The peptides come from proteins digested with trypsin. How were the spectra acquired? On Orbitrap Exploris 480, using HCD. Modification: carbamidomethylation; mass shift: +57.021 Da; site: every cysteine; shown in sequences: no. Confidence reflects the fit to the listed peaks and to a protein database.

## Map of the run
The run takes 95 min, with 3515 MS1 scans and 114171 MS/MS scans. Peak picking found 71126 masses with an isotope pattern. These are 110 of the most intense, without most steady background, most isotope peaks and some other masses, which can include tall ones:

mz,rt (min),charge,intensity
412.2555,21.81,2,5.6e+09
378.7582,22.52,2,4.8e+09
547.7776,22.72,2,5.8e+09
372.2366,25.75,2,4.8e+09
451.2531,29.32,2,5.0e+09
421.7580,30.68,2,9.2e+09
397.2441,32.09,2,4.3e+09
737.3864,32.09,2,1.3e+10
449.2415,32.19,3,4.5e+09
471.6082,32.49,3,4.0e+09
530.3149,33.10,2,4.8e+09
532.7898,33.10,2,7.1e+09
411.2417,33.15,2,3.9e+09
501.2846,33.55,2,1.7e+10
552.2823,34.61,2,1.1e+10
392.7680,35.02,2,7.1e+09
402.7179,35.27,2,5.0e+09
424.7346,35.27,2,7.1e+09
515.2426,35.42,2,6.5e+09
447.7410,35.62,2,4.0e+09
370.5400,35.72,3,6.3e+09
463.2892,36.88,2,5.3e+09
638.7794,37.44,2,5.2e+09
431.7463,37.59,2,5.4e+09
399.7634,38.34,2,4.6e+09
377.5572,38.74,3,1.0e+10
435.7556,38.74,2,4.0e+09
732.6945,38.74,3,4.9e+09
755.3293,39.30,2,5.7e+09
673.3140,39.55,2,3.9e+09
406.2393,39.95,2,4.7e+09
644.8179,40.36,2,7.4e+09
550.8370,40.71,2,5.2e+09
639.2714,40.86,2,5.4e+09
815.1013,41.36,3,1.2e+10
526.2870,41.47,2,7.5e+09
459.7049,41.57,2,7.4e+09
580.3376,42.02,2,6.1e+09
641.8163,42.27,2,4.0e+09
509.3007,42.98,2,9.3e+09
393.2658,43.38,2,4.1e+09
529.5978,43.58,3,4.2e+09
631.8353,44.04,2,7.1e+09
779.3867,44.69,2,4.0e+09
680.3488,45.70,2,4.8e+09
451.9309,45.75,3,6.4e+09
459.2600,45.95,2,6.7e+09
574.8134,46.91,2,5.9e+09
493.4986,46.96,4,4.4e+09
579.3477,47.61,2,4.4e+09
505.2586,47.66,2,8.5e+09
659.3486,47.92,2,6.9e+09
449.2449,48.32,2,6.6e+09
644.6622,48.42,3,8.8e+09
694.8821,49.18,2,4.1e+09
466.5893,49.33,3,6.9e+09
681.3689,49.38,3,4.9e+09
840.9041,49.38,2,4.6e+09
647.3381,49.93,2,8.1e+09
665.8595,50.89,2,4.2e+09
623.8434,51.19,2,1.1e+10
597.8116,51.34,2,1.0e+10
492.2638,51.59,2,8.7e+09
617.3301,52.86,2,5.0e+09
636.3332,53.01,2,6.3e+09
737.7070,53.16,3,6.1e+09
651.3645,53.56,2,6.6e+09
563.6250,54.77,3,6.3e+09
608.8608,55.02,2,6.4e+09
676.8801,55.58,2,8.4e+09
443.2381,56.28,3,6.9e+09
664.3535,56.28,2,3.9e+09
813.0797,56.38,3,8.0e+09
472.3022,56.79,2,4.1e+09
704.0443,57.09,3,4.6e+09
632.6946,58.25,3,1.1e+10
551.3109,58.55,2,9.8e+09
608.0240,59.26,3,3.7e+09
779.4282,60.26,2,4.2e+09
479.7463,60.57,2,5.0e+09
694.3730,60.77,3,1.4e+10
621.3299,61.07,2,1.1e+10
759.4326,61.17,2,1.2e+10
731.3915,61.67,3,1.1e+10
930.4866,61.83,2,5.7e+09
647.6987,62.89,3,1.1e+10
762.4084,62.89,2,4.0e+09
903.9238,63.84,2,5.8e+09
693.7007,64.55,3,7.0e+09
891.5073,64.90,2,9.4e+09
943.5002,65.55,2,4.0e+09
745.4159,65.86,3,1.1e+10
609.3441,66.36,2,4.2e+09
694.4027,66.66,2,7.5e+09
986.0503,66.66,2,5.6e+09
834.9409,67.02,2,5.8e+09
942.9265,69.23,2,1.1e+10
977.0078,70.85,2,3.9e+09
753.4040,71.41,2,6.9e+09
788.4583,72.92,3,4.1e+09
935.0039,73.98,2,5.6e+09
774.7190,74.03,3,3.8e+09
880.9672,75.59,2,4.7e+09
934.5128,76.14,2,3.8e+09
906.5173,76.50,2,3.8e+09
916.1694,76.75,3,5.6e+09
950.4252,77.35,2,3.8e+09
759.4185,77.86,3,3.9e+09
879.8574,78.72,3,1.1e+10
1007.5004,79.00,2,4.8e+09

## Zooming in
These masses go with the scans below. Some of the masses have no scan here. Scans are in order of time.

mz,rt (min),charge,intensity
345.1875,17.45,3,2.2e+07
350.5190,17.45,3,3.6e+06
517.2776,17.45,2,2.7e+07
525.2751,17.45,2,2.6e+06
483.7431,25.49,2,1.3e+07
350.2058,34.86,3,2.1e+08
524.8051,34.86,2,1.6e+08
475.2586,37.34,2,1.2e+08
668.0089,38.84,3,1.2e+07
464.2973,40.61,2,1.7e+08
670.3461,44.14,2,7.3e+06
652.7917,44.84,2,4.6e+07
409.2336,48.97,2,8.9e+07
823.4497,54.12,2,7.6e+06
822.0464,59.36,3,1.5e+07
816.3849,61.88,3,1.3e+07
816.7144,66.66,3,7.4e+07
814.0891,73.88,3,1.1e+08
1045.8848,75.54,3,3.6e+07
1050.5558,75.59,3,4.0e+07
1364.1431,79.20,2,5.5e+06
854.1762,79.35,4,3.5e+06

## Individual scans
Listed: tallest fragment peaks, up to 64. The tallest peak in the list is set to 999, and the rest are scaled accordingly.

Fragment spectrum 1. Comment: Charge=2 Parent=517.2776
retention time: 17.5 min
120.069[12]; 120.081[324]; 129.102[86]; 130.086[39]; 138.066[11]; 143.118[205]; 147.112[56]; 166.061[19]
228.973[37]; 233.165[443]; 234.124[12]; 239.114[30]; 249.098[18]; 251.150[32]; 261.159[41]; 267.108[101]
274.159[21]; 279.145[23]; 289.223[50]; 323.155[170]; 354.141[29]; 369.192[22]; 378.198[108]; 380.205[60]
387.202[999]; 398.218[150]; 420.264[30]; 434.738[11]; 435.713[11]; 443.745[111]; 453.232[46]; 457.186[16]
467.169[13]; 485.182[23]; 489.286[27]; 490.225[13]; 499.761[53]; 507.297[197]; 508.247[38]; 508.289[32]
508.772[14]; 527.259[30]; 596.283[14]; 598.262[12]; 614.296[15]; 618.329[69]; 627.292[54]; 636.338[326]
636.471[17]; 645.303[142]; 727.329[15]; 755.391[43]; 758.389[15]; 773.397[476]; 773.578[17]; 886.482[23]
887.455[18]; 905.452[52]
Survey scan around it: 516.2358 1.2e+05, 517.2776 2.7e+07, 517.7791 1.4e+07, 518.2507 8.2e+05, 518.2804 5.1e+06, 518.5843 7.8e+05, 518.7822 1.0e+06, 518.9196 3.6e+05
Fragment ions: {"y1 +K": 147.112, "y2 +K(+14.02)": 289.223, "y3 +M": 420.264, "y4 +S": 507.297, "y5 +E": 636.338, "y6 +H": 773.397, "y6++": 387.202, "y7 +I": 886.482, "y7++": 443.745, "b2 +FI": 261.159, "b3 +H": 398.218, "b4 +E": 527.259, "b5 +S": 614.296, "b7 +MK(+14.02)": 887.455, "y1-H2O": 129.102, "y1-NH3": 130.086, "y4-H2O": 489.286, "y5-H2O": 618.329, "y6-H2O": 755.391, "y6-H2O++": 378.198, "y7-H2O++": 434.738, "b3-H2O": 380.205, "b5-H2O": 596.283, "b6-H2O": 727.329, "b7-NH3++": 435.713, "a2": 233.165, "internal HE-CO": 239.114, "internal HE-H2O": 249.098, "internal IH": 251.150, "internal HE": 267.108, "internal MK(+14.02)": 274.159, "internal HES": 354.141, "internal HESM": 485.182, "immonium F": 120.081}
Candidates:
- FIHESMK(+14.02)K - 90%

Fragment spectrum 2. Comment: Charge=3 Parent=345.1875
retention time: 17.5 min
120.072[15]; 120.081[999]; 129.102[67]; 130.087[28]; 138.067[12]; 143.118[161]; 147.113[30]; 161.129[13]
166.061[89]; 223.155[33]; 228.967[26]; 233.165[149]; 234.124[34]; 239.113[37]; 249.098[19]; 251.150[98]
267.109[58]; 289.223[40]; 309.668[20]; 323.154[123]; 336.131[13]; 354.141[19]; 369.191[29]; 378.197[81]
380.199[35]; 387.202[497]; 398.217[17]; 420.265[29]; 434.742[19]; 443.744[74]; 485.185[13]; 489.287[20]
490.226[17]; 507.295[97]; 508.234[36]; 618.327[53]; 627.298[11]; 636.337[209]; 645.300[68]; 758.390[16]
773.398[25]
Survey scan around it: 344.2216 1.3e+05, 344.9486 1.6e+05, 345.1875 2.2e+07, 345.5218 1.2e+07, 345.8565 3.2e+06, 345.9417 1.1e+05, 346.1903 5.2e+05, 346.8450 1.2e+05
Same neutral mass as scan 1, in a different charge state and at about the same time. Shared peaks include that scan's y1, y2, y3, y4, y5, y6, y6++ and y7++.
Fragment ions: {"y1 +K": 147.113, "y2 +K(+14.02)": 289.223, "y3 +M": 420.265, "y4 +S": 507.295, "y5 +E": 636.337, "y6 +H": 773.398, "y6++": 387.202, "y7++ +I": 443.744, "b3 +FIH": 398.217, "y1-H2O": 129.102, "y1-NH3": 130.087, "y4-H2O": 489.287, "y5-H2O": 618.327, "y5-H2O++": 309.668, "y6-H2O++": 378.197, "y7-H2O++": 434.742, "a2": 233.165, "internal IH-CO": 223.155, "internal HE-CO": 239.113, "internal HE-H2O": 249.098, "internal IH": 251.150, "internal HE": 267.109, "internal HES-H2O": 336.131, "internal HES": 354.141, "internal HESM": 485.185, "immonium F": 120.081}
Candidates:
- FIHESMK(+14.02)K - 85%
- something unlisted - 15%

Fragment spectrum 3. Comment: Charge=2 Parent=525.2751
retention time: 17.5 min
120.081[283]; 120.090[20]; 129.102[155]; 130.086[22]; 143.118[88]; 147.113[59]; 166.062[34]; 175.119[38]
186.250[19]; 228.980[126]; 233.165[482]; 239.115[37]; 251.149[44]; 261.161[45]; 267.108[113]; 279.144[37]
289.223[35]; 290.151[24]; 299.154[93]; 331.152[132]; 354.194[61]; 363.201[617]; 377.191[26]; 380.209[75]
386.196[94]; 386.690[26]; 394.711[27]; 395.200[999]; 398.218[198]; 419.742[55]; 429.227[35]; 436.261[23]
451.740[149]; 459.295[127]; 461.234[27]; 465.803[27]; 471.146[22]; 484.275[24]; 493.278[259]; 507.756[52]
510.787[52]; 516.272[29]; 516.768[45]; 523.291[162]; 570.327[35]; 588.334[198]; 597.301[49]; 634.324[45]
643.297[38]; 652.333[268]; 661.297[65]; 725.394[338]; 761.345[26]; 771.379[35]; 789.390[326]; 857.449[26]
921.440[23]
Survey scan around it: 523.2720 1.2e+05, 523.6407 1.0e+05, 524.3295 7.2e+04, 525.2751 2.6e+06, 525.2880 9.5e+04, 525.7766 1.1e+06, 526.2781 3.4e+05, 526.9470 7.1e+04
Compared with scan 2, the neutral mass is about 15.99 Da heavier. Recurring here: scan 2's b3, y1 and y2. Moved by the same mass, divided by the ion's charge: scan 2's y3 to 436.261, y4 to 523.291, y5 to 652.333, y6 to 789.390, y6++ to 395.200.
Fragment ions: {"y1 +K": 147.113, "y2 +K(+14.02)": 289.223, "y3 +M(+15.99)": 436.261, "y4 +S": 523.291, "y5 +E": 652.333, "y6 +H": 789.390, "y6++": 395.200, "y7++ +I": 451.740, "b2 +FI": 261.161, "b3 +H": 398.218, "y1-H2O": 129.102, "y1-NH3": 130.086, "y4-CH4SO": 459.295, "y5-CH4SO": 588.334, "y5-H2O": 634.324, "y6-CH4SO": 725.394, "y6-H2O": 771.379, "y6-CH4SO++": 363.201, "y6-H2O++": 386.196, "y6-NH3++": 386.690, "y7-CH4SO++": 419.742, "b3-H2O": 380.209, "a2": 233.165, "p-CH4SO++": 493.278, "p-H2O++": 516.272, "p-NH3++": 516.768, "internal HE-CO": 239.115, "internal IH": 251.149, "internal HE": 267.108, "internal M(+15.99)K(+14.02)": 290.151, "immonium F": 120.081}
Candidates:
- FIHESM(+15.99)K(+14.02)K - 90%

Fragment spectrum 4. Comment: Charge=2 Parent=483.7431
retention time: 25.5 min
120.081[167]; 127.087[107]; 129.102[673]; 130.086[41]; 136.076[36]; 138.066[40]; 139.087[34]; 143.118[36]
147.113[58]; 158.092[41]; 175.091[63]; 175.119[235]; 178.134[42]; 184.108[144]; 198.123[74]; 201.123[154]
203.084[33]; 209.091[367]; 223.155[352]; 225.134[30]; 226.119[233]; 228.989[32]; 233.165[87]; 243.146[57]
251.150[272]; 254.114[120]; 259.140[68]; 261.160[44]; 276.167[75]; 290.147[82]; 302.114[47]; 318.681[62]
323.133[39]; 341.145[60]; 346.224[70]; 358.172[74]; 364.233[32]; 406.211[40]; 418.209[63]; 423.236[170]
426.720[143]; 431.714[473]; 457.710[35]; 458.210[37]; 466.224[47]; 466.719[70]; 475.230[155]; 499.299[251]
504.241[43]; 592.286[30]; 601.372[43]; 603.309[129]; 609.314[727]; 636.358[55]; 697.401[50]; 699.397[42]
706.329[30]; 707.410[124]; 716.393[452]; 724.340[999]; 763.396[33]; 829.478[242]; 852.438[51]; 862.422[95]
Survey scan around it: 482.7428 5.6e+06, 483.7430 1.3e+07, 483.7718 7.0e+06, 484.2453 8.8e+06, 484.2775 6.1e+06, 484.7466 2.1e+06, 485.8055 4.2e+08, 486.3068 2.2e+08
Fragment ions: {"y1 +R": 175.119, "y2 +T": 276.167, "y3 +F": 423.236, "y4 +W": 609.314, "y5 +D": 724.340, "y6 +K": 852.438, "y6++": 426.720, "b2 +NK": 243.146, "b3 +D": 358.172, "y1-NH3": 158.092, "y2-NH3": 259.140, "y3-NH3": 406.211, "y4-NH3": 592.286, "y5-H2O": 706.329, "y6-NH3++": 418.209, "b2-H2O": 225.134, "b2-NH3": 226.119, "b3-NH3": 341.145, "p-NH3++": 475.230, "immonium F": 120.081}
Candidates:
- NKDWFTR - 99%

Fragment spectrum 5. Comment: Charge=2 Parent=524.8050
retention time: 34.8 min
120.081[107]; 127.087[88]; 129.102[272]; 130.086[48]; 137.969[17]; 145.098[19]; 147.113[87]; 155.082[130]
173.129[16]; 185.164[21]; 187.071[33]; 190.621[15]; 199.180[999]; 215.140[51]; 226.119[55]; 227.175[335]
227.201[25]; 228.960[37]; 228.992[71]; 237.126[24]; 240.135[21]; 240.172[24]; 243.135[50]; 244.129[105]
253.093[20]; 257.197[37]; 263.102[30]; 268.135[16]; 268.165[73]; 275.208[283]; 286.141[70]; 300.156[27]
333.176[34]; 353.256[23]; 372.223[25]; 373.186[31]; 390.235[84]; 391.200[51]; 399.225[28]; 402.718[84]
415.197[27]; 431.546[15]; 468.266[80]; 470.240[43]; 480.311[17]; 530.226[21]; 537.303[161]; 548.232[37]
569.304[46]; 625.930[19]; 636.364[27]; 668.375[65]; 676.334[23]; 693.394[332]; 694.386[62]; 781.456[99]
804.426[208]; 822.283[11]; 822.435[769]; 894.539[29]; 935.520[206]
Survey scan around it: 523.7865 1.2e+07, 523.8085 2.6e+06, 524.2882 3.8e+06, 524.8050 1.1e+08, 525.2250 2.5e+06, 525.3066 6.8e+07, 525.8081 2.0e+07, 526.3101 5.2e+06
Fragment ions: {"y1 +K": 147.113, "y2 +K": 275.208, "y3 +D": 390.235, "y4 +F": 537.303, "y6 +GV": 693.394, "y7 +E": 822.435, "y8 +L": 935.520, "y8++": 468.266, "b2 +LL": 227.175, "y1-H2O": 129.102, "y1-NH3": 130.086, "y2-H2O": 257.197, "y3-H2O": 372.223, "y7-H2O": 804.426, "y7-H2O++": 402.718, "a2": 199.180, "internal EG": 187.071, "internal LE-CO": 215.140, "internal LE": 243.135, "internal DK": 244.129, "internal FD": 263.102, "internal EGV": 286.141, "internal LEG": 300.156, "internal FDK": 391.200, "internal LEGV": 399.225, "immonium F": 120.081}
Candidates:
- LLEGVFDKK - 99%

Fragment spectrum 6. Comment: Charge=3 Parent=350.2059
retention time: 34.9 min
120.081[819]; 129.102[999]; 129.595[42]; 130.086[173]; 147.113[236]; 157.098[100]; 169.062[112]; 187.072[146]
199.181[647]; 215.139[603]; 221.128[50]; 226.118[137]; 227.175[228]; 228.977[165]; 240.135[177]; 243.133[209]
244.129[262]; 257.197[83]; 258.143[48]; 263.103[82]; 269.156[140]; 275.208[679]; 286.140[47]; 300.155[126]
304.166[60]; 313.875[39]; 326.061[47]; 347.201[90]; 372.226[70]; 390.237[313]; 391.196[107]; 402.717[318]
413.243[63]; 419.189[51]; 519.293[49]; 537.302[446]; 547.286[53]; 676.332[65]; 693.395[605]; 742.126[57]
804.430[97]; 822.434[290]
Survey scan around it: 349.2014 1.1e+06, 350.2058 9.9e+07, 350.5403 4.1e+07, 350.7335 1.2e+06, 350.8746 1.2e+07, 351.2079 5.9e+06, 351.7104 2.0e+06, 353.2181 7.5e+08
The same neutral mass as scan 5, at another charge and at about the same time. Shared peaks include scan 5's b2, y1, y2, y3, y4, y6 and y7.
Fragment ions: {"y1 +K": 147.113, "y2 +K": 275.208, "y3 +D": 390.237, "y4 +F": 537.302, "y4++": 269.156, "y6 +GV": 693.395, "y6++": 347.201, "y7 +E": 822.434, "b2 +LL": 227.175, "b4 +EG": 413.243, "y1-H2O": 129.102, "y1-NH3": 130.086, "y2-H2O": 257.197, "y2-NH3++": 129.595, "y3-H2O": 372.226, "y4-H2O": 519.293, "y7-H2O": 804.430, "y7-H2O++": 402.717, "a2": 199.181, "internal GV": 157.098, "internal EG-H2O": 169.062, "internal EG": 187.072, "internal LE-CO": 215.139, "internal LE": 243.133, "internal DK": 244.129, "internal FD": 263.103, "internal EGV": 286.140, "internal LEG": 300.155, "internal GVF": 304.166, "internal FDK": 391.196, "internal GVFD": 419.189, "immonium F": 120.081}
Candidates:
- LLEGVFDKK - 99%

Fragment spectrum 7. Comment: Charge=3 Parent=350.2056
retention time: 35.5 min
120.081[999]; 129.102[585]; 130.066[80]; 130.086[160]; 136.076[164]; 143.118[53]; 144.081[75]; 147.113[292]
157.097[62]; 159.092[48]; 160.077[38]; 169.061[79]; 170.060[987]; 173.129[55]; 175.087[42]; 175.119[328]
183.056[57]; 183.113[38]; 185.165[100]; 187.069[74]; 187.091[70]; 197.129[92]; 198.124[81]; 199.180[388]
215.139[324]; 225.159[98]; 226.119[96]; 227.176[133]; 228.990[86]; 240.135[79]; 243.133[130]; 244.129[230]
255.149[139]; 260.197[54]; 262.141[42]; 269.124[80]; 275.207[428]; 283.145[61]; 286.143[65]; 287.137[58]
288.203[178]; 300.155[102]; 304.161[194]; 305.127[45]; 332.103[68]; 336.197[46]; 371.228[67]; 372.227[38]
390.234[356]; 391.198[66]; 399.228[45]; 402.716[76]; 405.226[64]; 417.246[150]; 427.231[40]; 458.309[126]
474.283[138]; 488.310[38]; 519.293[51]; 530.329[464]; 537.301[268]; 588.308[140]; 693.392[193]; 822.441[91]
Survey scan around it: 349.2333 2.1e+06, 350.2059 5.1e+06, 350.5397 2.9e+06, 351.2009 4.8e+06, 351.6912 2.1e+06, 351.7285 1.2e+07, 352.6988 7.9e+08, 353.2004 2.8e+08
Same neutral mass as scan 5, in a different charge state. Shared peaks include scan 5's b2, y1, y2, y3, y4, y6 and y7.
Fragment ions: {"y1 +K": 147.113, "y2 +K": 275.207, "y3 +D": 390.234, "y4 +F": 537.301, "y6 +GV": 693.392, "y7 +E": 822.441, "b2 +LL": 227.176, "y1-H2O": 129.102, "y1-NH3": 130.086, "y3-H2O": 372.227, "y4-H2O": 519.293, "y7-H2O++": 402.716, "a2": 199.180, "internal LEG": 300.155, "internal FDK": 391.198, "immonium F": 120.081}
Candidates:
- LLEGVFDKK - 99%

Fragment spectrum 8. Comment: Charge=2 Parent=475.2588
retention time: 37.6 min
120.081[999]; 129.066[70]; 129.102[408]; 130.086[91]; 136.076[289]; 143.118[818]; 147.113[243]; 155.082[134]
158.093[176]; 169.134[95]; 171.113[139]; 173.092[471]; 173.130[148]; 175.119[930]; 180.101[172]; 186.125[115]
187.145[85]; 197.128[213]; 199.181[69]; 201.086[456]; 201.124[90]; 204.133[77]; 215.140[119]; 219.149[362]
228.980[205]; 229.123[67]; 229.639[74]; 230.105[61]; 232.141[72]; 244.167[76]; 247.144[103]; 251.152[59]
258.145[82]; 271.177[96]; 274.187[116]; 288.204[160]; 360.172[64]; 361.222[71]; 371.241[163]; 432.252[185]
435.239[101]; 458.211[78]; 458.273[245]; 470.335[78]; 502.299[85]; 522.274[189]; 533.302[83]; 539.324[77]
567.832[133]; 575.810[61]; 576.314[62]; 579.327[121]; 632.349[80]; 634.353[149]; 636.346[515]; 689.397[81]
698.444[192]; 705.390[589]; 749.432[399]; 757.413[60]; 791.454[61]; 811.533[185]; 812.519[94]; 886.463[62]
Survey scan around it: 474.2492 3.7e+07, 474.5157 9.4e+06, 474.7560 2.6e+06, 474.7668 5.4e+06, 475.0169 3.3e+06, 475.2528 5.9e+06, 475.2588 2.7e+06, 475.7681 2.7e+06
Fragment ions: {"y1 +R": 175.119, "y3 +VS": 361.222, "y4 +A": 432.252, "y5 +F": 579.327, "y6 +G": 636.346, "y7 +L": 749.432, "b2 +AE": 201.086, "y1-NH3": 158.093, "a2": 173.092, "internal AVS": 258.145, "immonium F": 120.081}
Candidates:
- AELGFAVSR - 98%

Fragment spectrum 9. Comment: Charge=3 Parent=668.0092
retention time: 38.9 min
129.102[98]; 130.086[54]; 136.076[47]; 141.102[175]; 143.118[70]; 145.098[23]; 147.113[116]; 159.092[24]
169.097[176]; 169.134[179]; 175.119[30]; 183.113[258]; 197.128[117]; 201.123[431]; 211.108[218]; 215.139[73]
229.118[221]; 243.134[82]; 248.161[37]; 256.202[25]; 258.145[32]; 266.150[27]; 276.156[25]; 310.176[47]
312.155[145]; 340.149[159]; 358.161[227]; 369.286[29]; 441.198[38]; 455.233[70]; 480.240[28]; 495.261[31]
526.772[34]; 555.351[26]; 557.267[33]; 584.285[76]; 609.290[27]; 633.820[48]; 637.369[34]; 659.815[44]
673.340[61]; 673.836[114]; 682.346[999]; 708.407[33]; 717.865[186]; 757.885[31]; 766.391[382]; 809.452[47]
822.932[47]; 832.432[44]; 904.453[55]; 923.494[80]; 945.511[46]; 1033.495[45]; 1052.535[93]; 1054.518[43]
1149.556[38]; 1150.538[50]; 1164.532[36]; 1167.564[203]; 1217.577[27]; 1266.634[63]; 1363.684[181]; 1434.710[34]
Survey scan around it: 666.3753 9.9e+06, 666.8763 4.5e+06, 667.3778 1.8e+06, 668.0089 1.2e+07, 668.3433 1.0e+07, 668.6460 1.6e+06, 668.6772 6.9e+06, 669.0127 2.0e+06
Fragment ions: {"y1 +K": 147.113, "y2 +Y": 310.176, "y4 +AN": 495.261, "y5 +K(+14.02)": 637.369, "y6 +A": 708.407, "y7 +T": 809.452, "y8 +N": 923.494, "y9 +E": 1052.535, "y9++": 526.772, "y10 +D": 1167.564, "y10++": 584.285, "y11 +V": 1266.634, "y11++": 633.820, "y12 +P": 1363.684, "y12++": 682.346, "y13 +A": 1434.710, "y13++": 717.865, "y14++ +P": 766.391, "y15++ +L": 822.932, "b2 +EV": 229.118, "b3 +E": 358.161, "y1-H2O": 129.102, "y1-NH3": 130.086, "y10-H2O": 1149.556, "y10-NH3": 1150.538, "y12-H2O++": 673.340, "y12-NH3++": 673.836, "y14-NH3++": 757.885, "b2-H2O": 211.108, "b3-H2O": 340.149, "a2": 201.123, "internal PA-CO": 141.102, "internal PA": 169.097, "internal PV-CO": 169.134, "internal PV": 197.128, "internal EL-CO": 215.139, "internal EL": 243.134, "internal PAP": 266.150, "internal PVD": 312.155, "internal PVDE": 441.198, "internal PAPVDE": 609.290, "immonium Y": 136.076}
Candidates:
- EVELPAPVDENTAK(+14.02)ANYK - 90%

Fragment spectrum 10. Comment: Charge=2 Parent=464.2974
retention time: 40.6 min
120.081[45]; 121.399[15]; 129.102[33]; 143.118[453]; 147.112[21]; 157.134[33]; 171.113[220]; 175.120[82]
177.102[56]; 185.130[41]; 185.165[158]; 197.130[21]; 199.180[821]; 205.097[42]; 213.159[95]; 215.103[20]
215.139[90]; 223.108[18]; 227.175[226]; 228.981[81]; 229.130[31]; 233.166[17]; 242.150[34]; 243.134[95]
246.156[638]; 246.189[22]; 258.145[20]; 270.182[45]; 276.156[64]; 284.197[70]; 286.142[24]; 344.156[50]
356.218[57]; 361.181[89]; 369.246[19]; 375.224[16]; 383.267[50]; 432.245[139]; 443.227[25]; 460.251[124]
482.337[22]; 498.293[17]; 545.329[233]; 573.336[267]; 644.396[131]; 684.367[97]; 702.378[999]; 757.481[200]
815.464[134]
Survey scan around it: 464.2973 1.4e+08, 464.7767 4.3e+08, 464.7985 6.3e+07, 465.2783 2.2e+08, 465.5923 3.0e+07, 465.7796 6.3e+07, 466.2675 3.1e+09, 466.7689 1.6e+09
Fragment ions: {"y1 +K": 147.112, "y2 +E": 276.156, "y3 +V": 375.224, "y4 +G": 432.245, "y5 +I": 545.329, "y6 +V": 644.396, "y7 +L": 757.481, "b2 +AV": 171.113, "b3 +L": 284.197, "b4 +V": 383.267, "y1-H2O": 129.102, "y2-H2O": 258.145, "a2": 143.118, "internal VIG": 270.182, "internal GVE": 286.142}
Candidates:
- AVLVIGVEK - 99%

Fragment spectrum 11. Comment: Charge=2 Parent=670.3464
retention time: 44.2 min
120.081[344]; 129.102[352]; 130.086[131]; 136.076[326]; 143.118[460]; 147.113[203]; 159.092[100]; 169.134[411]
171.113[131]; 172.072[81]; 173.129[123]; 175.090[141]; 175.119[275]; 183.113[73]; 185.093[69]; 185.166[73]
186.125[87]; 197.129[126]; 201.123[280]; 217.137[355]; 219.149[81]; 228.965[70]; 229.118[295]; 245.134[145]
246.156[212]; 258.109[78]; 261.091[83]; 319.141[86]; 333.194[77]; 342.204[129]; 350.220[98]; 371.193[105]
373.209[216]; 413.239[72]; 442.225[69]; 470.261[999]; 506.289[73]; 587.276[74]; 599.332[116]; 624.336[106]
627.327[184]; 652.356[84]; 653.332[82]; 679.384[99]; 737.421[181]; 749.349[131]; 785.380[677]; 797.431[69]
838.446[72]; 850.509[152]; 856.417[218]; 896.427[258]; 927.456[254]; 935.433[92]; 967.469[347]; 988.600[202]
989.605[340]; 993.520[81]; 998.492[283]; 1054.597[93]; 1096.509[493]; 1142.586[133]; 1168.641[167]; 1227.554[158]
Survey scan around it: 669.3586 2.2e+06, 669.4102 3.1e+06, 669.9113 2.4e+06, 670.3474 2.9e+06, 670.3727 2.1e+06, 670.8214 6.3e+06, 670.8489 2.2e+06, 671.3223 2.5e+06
Fragment ions: {"y1 +R": 175.119, "y2 +A": 246.156, "y5 +PED": 587.276, "y7 +PT": 785.380, "y8 +A": 856.417, "y9 +A": 927.456, "y10 +A": 998.492, "b2 +DL": 229.118, "b3 +L": 342.204, "b4 +A": 413.239, "a2": 201.123}
Candidates:
- DLLAAAPTPEDAR - 99%

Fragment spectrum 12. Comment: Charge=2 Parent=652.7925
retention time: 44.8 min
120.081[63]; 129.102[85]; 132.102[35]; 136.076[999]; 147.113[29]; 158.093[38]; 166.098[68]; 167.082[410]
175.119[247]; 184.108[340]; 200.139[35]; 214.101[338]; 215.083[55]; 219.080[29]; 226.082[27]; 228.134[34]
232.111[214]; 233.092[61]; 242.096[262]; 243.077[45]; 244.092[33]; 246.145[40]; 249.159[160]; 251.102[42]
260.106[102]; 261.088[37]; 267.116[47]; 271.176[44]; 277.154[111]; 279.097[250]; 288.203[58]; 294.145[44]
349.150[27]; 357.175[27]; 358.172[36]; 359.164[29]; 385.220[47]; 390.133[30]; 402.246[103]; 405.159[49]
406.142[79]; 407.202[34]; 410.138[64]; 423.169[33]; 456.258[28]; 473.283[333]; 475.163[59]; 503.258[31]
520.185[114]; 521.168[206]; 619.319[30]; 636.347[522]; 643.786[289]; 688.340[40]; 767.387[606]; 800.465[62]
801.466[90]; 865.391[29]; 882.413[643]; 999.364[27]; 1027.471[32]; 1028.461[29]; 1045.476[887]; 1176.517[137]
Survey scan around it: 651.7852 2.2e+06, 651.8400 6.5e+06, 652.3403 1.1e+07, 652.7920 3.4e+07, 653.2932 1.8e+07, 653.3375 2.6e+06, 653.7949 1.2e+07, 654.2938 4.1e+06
Fragment ions: {"y1 +R": 175.119, "y2 +L": 288.203, "y3 +N": 402.246, "y4 +A": 473.283, "y5 +Y": 636.347, "y6 +M": 767.387, "y7 +D": 882.413, "y8 +Y": 1045.476, "y9 +M": 1176.517, "b2 +QM": 260.106, "b3 +Y": 423.169, "y1-NH3": 158.093, "y2-NH3": 271.176, "y3-NH3": 385.220, "y4-NH3": 456.258, "y5-NH3": 619.319, "y7-NH3": 865.391, "y8-H2O": 1027.471, "b2-H2O": 242.096, "b2-NH3": 243.077, "b3-H2O": 405.159, "b3-NH3": 406.142, "b4-H2O": 520.185, "b4-NH3": 521.168, "b8-H2O": 999.364, "a2": 232.111, "p-H2O++": 643.786, "internal NL-CO": 200.139, "internal NL": 228.134, "internal YD-CO": 251.102, "internal YD": 279.097, "internal YAN": 349.150, "internal MYD": 410.138, "immonium Y": 136.076}
Candidates:
- QMYDMYANLR - 65%
- QMYDMYANIR - 35%
Mass alone cannot separate the I and L versions.

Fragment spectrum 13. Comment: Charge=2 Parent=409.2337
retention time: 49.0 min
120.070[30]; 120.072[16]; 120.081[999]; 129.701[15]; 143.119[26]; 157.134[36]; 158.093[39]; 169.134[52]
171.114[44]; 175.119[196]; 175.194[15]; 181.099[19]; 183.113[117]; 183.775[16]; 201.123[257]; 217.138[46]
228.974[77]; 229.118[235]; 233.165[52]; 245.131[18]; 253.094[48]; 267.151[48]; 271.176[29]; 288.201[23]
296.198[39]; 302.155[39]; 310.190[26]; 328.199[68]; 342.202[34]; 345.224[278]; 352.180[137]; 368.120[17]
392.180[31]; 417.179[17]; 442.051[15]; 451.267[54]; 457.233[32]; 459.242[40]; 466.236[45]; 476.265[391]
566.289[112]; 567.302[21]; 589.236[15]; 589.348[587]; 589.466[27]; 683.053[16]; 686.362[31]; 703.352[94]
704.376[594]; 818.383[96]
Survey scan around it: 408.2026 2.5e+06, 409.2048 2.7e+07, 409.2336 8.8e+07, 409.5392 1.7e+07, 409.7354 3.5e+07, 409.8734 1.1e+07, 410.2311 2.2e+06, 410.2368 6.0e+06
Fragment ions: {"y1 +R": 175.119, "y2 +I": 288.201, "y3 +G": 345.224, "y4 +M": 476.265, "y5 +L": 589.348, "y6 +D": 704.376, "b2 +LD": 229.118, "b3 +L": 342.202, "y1-NH3": 158.093, "y2-NH3": 271.176, "y3-NH3": 328.199, "y4-NH3": 459.242, "y6-H2O": 686.362, "a2": 201.123, "internal GI-CO": 143.119, "internal GI": 171.114, "internal LM-CO": 217.138, "internal LM": 245.131, "internal LMG": 302.155, "internal DLMG": 417.179}
Candidates:
- LDLMGIR - 99%
Probable second peptide in the scan: FFLDHDYLR [z=3] - y3 451.267, y4 566.289, y5 703.352, y6 818.383

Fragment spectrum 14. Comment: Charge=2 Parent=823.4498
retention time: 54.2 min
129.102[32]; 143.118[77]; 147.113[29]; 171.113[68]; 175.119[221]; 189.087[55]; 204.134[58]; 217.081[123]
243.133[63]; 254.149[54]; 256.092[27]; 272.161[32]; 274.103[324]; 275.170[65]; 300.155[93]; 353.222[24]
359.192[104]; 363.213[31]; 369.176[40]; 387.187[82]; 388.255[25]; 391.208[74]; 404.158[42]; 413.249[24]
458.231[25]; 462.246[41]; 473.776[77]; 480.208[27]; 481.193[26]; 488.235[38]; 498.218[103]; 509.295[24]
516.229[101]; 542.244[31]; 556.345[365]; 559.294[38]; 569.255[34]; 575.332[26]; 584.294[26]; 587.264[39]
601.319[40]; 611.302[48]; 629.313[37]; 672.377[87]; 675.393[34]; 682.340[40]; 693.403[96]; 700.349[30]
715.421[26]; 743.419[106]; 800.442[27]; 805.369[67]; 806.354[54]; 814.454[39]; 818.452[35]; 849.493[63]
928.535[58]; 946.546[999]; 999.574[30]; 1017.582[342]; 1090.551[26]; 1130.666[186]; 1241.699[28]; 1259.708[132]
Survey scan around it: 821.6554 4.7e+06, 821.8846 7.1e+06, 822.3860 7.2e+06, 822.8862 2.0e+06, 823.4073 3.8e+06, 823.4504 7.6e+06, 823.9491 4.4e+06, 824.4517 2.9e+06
Fragment ions: {"y1 +K": 147.113, "y2 +G": 204.134, "y3 +A": 275.170, "y4 +L": 388.255, "y6 +PA": 556.345, "y7 +H": 693.403, "y9 +GV": 849.493, "y10 +P": 946.546, "y10++": 473.776, "y11 +A": 1017.582, "y11++": 509.295, "y12 +L": 1130.666, "y13 +E": 1259.708, "b2 +SE": 217.081, "b3 +G": 274.103, "b4 +L": 387.187, "b5 +E": 516.229, "b6 +L": 629.313, "b7 +A": 700.349, "b11": 1090.551, "y1-H2O": 129.102, "y13-H2O": 1241.699, "b3-H2O": 256.092, "b4-H2O": 369.176, "b5-H2O": 498.218, "b6-H2O": 611.302, "b7-H2O": 682.340, "a2": 189.087, "a4": 359.192, "a5": 488.235, "a6": 601.319, "internal GL-CO": 143.118, "internal GL": 171.113, "internal LE": 243.133, "internal PGV": 254.149, "internal EGL": 300.155, "internal PGVH": 391.208, "internal PGVHPA": 559.294}
Candidates:
- SEGLELAPGVHPALAGK - 99%

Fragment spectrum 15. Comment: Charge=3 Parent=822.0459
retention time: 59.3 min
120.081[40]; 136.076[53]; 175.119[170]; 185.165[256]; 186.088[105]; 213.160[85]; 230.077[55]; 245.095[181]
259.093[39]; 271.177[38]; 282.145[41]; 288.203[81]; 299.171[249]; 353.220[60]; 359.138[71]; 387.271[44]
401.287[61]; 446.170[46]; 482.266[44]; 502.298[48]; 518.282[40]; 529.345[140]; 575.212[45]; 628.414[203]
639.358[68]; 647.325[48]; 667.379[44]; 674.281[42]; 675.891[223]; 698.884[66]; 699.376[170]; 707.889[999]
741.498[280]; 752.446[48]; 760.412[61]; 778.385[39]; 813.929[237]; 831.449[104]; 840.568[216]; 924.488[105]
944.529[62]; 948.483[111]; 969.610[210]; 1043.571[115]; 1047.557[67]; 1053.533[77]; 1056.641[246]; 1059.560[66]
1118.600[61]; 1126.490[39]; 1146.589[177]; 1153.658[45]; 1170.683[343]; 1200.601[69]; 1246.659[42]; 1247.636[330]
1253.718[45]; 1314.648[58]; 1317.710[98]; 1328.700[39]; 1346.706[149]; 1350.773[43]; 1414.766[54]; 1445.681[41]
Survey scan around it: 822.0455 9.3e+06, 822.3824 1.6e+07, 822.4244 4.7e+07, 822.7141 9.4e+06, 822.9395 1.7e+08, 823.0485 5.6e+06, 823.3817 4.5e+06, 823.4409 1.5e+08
Fragment ions: {"y1 +R": 175.119, "y2 +L": 288.203, "y3 +V": 387.271, "y4 +D": 502.298, "y5 +H": 639.358, "y6 +I": 752.446, "y8 +GD": 924.488, "y9 +E": 1053.533, "y10 +F": 1200.601, "y11 +N": 1314.648, "y12 +M": 1445.681, "y22++": 1126.490, "b2 +IV": 213.160, "y2-NH3": 271.177, "a2": 185.165, "immonium F": 120.081}
Candidates:
- IVGGN(+0.98)GAGTGSM(+15.99)MNFEGDIHDVLR - 90%

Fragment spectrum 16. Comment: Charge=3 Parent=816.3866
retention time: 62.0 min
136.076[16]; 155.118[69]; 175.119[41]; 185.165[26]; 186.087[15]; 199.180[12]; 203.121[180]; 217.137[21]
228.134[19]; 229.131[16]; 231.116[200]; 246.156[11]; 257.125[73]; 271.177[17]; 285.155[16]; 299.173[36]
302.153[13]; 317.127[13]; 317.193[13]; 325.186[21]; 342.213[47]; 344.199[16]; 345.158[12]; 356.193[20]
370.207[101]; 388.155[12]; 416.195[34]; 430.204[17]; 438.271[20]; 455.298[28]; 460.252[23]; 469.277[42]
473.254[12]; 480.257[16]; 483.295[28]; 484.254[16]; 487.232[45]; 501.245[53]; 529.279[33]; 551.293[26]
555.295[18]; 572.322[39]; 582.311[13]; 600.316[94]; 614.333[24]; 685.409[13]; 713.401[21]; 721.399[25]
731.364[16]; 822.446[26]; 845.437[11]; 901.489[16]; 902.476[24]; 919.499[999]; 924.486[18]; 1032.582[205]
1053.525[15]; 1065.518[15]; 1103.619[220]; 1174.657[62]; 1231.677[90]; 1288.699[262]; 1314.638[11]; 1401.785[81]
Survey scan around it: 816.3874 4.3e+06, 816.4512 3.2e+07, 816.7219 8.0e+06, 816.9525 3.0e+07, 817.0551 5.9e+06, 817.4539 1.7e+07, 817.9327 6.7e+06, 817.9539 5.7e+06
Relative to scan 15, this peptide measures about 16.98 Da lighter. Recurring here: scan 15's y1, y8, y9 and y11.
Fragment ions: {"y1 +R": 175.119, "y8": 924.486, "y9 +E": 1053.525, "y11 +NF": 1314.638, "y2-NH3": 271.177, "b6-H2O": 480.257, "b7-H2O": 551.293, "a2": 185.165}
Candidates:
- IVGGNGAGTGSMMNFEGDIHDVLR - 60%
- something unlisted - 40%

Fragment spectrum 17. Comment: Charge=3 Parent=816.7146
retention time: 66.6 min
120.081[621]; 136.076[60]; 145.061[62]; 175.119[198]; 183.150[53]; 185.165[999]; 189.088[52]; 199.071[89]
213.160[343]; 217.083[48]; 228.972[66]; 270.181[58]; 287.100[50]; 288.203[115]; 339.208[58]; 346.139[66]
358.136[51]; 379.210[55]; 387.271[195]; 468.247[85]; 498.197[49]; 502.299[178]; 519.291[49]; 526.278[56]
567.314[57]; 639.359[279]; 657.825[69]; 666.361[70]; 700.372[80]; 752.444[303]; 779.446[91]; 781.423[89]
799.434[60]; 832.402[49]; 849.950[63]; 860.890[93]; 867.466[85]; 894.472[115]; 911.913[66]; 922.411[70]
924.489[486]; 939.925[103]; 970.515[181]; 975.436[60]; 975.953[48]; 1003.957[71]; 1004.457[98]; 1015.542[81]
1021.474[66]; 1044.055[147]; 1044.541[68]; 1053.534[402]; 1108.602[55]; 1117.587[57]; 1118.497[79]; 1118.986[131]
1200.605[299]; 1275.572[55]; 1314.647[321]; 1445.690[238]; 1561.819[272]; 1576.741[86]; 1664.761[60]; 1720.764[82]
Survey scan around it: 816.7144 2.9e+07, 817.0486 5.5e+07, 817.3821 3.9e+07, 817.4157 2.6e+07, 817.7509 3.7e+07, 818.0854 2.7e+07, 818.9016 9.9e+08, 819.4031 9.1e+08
Compared with scan 15, this peptide measures about 15.99 Da lighter. The peaks in common include scan 15's y4, y5, y6, y8, y9, y10, y11 and y12. Shifted by that mass, divided by the ion's charge: that scan's y22++ to 1118.497.
Fragment ions: {"y1 +R": 175.119, "y2 +L": 288.203, "y3 +V": 387.271, "y4 +D": 502.299, "y5 +H": 639.359, "y6 +I": 752.444, "y7 +D": 867.466, "y8 +G": 924.489, "y9 +E": 1053.534, "y10 +F": 1200.605, "y11 +N": 1314.647, "y11++": 657.825, "y12 +M": 1445.690, "y13 +M": 1576.741, "y15 +GS": 1720.764, "y15++": 860.890, "y17++ +GT": 939.925, "y18++ +A": 975.436, "y19++ +G": 1003.957, "y22++ +GGN(+0.98)": 1118.497, "b2 +IV": 213.160, "b3 +G": 270.181, "a2": 185.165, "internal GS": 145.061, "internal GGN(+0.98)G": 287.100, "immonium F": 120.081, "y19++ M+1": 1004.457}
Candidates:
- IVGGN(+0.98)GAGTGSMMNFEGDIHDVLR - 90%

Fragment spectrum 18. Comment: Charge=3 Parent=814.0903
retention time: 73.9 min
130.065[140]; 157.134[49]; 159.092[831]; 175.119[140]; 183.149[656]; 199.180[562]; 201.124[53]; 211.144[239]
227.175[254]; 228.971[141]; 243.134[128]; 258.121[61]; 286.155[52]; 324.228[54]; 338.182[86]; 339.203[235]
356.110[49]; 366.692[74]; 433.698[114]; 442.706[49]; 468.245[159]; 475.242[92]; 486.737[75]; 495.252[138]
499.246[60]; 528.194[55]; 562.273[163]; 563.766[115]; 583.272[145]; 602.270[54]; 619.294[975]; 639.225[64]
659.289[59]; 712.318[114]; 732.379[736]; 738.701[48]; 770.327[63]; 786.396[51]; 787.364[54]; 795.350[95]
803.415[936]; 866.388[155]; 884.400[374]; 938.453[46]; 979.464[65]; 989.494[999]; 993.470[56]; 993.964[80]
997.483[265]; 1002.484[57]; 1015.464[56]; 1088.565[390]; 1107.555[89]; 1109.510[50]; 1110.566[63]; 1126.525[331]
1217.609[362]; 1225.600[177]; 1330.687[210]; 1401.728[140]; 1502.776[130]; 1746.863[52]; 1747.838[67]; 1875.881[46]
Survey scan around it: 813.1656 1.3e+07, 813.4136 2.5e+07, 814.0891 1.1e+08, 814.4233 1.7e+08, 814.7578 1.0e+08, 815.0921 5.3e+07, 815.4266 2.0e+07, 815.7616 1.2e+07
Fragment ions: {"y1 +R": 175.119, "y2 +Y": 338.182, "y3 +H": 475.242, "y4 +S": 562.273, "y5 +G": 619.294, "y6 +I": 732.379, "y6++": 366.692, "y7 +A": 803.415, "y8 +W": 989.494, "y8++": 495.252, "y9 +V": 1088.565, "y10 +E": 1217.609, "y11 +L": 1330.687, "y12 +A": 1401.728, "y13 +T": 1502.776, "y16 +EDE": 1875.881, "y16++": 938.453, "y17++ +Q": 1002.484, "y19+++ +PI": 738.701, "b2 +IL": 227.175, "b3 +P": 324.228, "b10": 1110.566, "y5-NH3": 602.270, "y7-NH3": 786.396, "y8-NH3++": 486.737, "y17-H2O++": 993.470, "y17-NH3++": 993.964, "a2": 199.180, "internal LP-CO": 183.149, "internal LP": 211.144, "internal LE": 243.134, "internal VW": 286.155, "internal PIQ": 339.203, "internal PIQE": 468.245, "internal PIQED": 583.272, "internal PIQEDE": 712.318, "immonium W": 159.092}
Candidates:
- ILPIQEDETALEVWAIGSHYR - 99%

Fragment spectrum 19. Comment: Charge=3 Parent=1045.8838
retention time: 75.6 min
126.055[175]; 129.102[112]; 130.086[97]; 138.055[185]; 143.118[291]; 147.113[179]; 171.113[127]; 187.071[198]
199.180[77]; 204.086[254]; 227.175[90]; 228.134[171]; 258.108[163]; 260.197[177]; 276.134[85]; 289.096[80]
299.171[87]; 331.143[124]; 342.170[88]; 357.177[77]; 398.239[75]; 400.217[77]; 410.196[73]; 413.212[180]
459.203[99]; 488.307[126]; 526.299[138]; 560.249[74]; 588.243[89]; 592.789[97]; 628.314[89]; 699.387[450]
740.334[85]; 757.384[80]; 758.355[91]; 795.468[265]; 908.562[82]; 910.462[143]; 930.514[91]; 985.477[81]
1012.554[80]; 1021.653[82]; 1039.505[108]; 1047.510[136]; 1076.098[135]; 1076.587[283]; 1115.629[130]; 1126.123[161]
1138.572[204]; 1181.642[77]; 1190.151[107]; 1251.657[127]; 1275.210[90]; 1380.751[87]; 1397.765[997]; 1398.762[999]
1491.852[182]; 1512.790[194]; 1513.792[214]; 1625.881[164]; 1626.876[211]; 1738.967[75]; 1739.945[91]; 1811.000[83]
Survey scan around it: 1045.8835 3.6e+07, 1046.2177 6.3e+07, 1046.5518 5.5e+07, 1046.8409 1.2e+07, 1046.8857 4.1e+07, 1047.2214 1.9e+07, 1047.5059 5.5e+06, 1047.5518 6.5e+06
Fragment ions: {"y1 +K": 147.113, "y2 +I": 260.197, "y4 +EV": 488.307, "y8": 930.514, "y10 +GK": 1115.629, "y13 +PGQ": 1397.765, "y13++": 699.387, "y14 +D": 1512.790, "y15 +L": 1625.881, "y16 +I": 1738.967, "b2 +GI": 171.113, "b3 +G": 228.134, "b4 +E": 357.177, "b6 +AC": 588.243, "b8 +GL": 758.355, "b10 +QV": 985.477, "y1-H2O": 129.102, "y1-NH3": 130.086, "b8-H2O": 740.334, "a2": 143.118, "a6": 560.249, "internal GEA": 258.108, "internal ACG": 289.096, "internal GLQ": 299.171, "internal CGL": 331.143, "internal GLQV": 398.239, "internal GKDV": 400.217, "internal CGLQ": 459.203, "y13 M+1": 1398.762, "y14 M+1": 1513.792, "y15 M+1": 1626.876}
Candidates:
- GIGEACGLQVGAAAAAILDPGQGKDVLDEVIK - 90%

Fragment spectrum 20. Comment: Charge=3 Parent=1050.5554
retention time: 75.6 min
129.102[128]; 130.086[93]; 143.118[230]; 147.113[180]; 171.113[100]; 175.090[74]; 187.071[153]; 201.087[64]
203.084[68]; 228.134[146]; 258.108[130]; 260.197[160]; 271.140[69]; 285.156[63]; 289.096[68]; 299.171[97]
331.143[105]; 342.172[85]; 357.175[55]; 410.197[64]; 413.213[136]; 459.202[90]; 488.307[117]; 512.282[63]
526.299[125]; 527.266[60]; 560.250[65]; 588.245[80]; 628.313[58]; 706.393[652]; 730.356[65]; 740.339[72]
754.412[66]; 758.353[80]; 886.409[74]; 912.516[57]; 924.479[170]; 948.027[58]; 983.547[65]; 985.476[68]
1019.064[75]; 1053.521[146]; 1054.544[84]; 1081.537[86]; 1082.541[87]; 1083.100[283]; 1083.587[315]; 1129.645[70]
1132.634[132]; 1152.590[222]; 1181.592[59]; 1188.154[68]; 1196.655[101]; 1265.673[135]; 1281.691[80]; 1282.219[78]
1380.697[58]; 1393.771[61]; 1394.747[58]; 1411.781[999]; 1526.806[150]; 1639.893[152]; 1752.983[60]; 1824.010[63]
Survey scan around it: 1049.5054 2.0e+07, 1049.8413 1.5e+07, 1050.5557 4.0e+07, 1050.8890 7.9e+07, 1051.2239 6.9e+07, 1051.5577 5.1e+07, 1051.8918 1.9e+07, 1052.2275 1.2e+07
Fragment ions: {"y1 +K": 147.113, "y2 +I": 260.197, "y4 +EV": 488.307, "y10": 1129.645, "y13 +PGQ": 1411.781, "y13++": 706.393, "y14 +D": 1526.806, "y15 +L": 1639.893, "y16 +I": 1752.983, "y17 +A": 1824.010, "y17++": 912.516, "y18++ +A": 948.027, "y19++ +A": 983.547, "y20++ +A": 1019.064, "y22++ +GA": 1083.100, "y23++ +V": 1132.634, "y24++ +Q": 1196.655, "b2 +GI": 171.113, "b3 +G": 228.134, "b4 +E": 357.175, "b6 +AC": 588.245, "b8 +GL": 758.353, "b9 +Q": 886.409, "b10 +V": 985.476, "y1-H2O": 129.102, "y1-NH3": 130.086, "y13-H2O": 1393.771, "y13-NH3": 1394.747, "y24-NH3++": 1188.154, "b8-H2O": 740.339, "a2": 143.118, "a6": 560.250, "a8": 730.356, "internal GE": 187.071, "internal EA": 201.087, "internal GEA": 258.108, "internal GAAA": 271.140, "internal QVG": 285.156, "internal ACG": 289.096, "internal GLQ": 299.171, "internal CGL": 331.143, "internal CGLQ": 459.202}
Candidates:
- GIGEACGLQVGAAAAAILDPGQGK(+14.02)DVLDEVIK - 40%
- GIGEACGLQVGAAAAAILDPGQGKD(+14.02)VLDEVIK - 25%
- GIGEACGLQVGAAAAAILDPGQGKDVLD(+14.02)EVIK - 25%
- something unlisted - 10%
Localization is not certain.

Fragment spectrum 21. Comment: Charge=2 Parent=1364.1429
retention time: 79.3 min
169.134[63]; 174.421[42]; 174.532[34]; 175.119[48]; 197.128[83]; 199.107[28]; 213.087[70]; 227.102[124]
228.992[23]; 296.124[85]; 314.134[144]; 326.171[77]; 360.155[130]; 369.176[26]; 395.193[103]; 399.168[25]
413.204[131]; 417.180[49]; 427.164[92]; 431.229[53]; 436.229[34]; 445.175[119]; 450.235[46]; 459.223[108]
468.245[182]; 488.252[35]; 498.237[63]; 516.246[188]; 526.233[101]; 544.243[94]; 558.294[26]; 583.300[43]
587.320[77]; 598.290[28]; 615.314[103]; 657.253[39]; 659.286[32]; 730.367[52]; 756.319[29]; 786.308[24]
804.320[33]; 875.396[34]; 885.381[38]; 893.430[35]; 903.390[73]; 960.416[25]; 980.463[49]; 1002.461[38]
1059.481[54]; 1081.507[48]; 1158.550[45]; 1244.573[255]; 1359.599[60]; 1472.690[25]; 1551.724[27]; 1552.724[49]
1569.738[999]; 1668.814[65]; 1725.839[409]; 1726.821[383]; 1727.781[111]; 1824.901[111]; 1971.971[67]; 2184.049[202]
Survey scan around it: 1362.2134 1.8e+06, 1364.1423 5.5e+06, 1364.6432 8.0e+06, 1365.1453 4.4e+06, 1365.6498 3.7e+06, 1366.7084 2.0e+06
Fragment ions: nothing assigned
Candidates: unidentified

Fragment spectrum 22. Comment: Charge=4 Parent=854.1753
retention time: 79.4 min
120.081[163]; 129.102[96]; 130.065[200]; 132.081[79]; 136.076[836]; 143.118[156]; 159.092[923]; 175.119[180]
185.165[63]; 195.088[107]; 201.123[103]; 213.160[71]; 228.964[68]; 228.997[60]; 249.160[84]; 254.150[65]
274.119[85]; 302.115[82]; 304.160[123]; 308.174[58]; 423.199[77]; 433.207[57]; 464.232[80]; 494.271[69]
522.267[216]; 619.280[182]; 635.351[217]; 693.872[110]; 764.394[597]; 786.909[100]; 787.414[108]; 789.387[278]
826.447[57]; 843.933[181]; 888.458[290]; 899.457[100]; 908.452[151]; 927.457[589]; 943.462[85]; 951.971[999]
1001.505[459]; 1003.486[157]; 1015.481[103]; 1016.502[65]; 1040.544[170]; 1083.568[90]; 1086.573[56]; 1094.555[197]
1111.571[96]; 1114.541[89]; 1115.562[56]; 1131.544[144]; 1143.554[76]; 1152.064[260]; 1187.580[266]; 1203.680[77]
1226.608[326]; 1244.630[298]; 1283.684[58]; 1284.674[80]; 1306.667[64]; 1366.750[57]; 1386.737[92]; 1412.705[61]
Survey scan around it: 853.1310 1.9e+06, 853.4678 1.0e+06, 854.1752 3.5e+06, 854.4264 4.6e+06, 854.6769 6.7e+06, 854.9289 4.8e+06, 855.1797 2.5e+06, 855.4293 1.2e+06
Fragment ions: {"y1 +R": 175.119, "y2 +E": 304.160, "y3 +E": 433.207, "y4 +W": 619.280, "y6 +GI": 789.387, "y7 +V": 888.458, "y8 +D": 1003.486, "y9 +Q": 1131.544, "y10 +L": 1244.630, "y11 +K(+14.02)": 1386.737, "y11++": 693.872, "y12++ +W": 786.909, "y13++ +N": 843.933, "y14++ +E": 908.452, "y15++ +S": 951.971, "y16++ +V": 1001.505, "y17++ +W": 1094.555, "y18++ +D": 1152.064, "y19++ +A": 1187.580, "b2 +GH": 195.088, "b3 +L": 308.174, "b4 +D": 423.199, "b5 +V": 522.267, "b6 +I": 635.351, "b7 +E": 764.394, "b8 +Y": 927.457, "b8++": 464.232, "b9 +I": 1040.544, "b10 +A": 1111.571, "b11 +D": 1226.608, "y14-H2O++": 899.457, "y15-NH3++": 943.462, "y18-NH3++": 1143.554, "a5": 494.271, "internal VI-CO": 185.165, "internal VI": 213.160, "internal DW-CO": 274.119, "internal DW": 302.115, "immonium Y": 136.076, "immonium W": 159.092, "y12++ M+1": 787.414}
Candidates:
- GHLDVIEYIADWVSENWK(+14.02)LQDVGIWEER - 90%

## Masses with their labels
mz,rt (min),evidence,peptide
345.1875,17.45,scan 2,FIHESMK(+14.02)K
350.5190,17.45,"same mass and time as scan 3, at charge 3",FIHESM(+15.99)K(+14.02)K
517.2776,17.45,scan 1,FIHESMK(+14.02)K
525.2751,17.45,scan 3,FIHESM(+15.99)K(+14.02)K
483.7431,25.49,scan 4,NKDWFTR
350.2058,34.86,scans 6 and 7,LLEGVFDKK
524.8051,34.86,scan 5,LLEGVFDKK
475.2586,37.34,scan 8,AELGFAVSR
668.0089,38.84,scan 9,EVELPAPVDENTAK(+14.02)ANYK
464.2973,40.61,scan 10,AVLVIGVEK
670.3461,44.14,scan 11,DLLAAAPTPEDAR
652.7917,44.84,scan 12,QMYDMYANLR (I or L uncertain)
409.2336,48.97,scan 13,LDLMGIR
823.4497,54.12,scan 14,SEGLELAPGVHPALAGK
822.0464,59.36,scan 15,IVGGN(+0.98)GAGTGSM(+15.99)MNFEGDIHDVLR
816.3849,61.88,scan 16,IVGGNGAGTGSMMNFEGDIHDVLR (uncertain)
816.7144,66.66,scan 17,IVGGN(+0.98)GAGTGSMMNFEGDIHDVLR
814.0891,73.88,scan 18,ILPIQEDETALEVWAIGSHYR
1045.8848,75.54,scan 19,GIGEACGLQVGAAAAAILDPGQGKDVLDEVIK
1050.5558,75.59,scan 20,GIGEACGLQVGAAAAAILDPGQGK(+14.02)DVLDEVIK (site uncertain)
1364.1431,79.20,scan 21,unassigned
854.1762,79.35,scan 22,GHLDVIEYIADWVSENWK(+14.02)LQDVGIWEER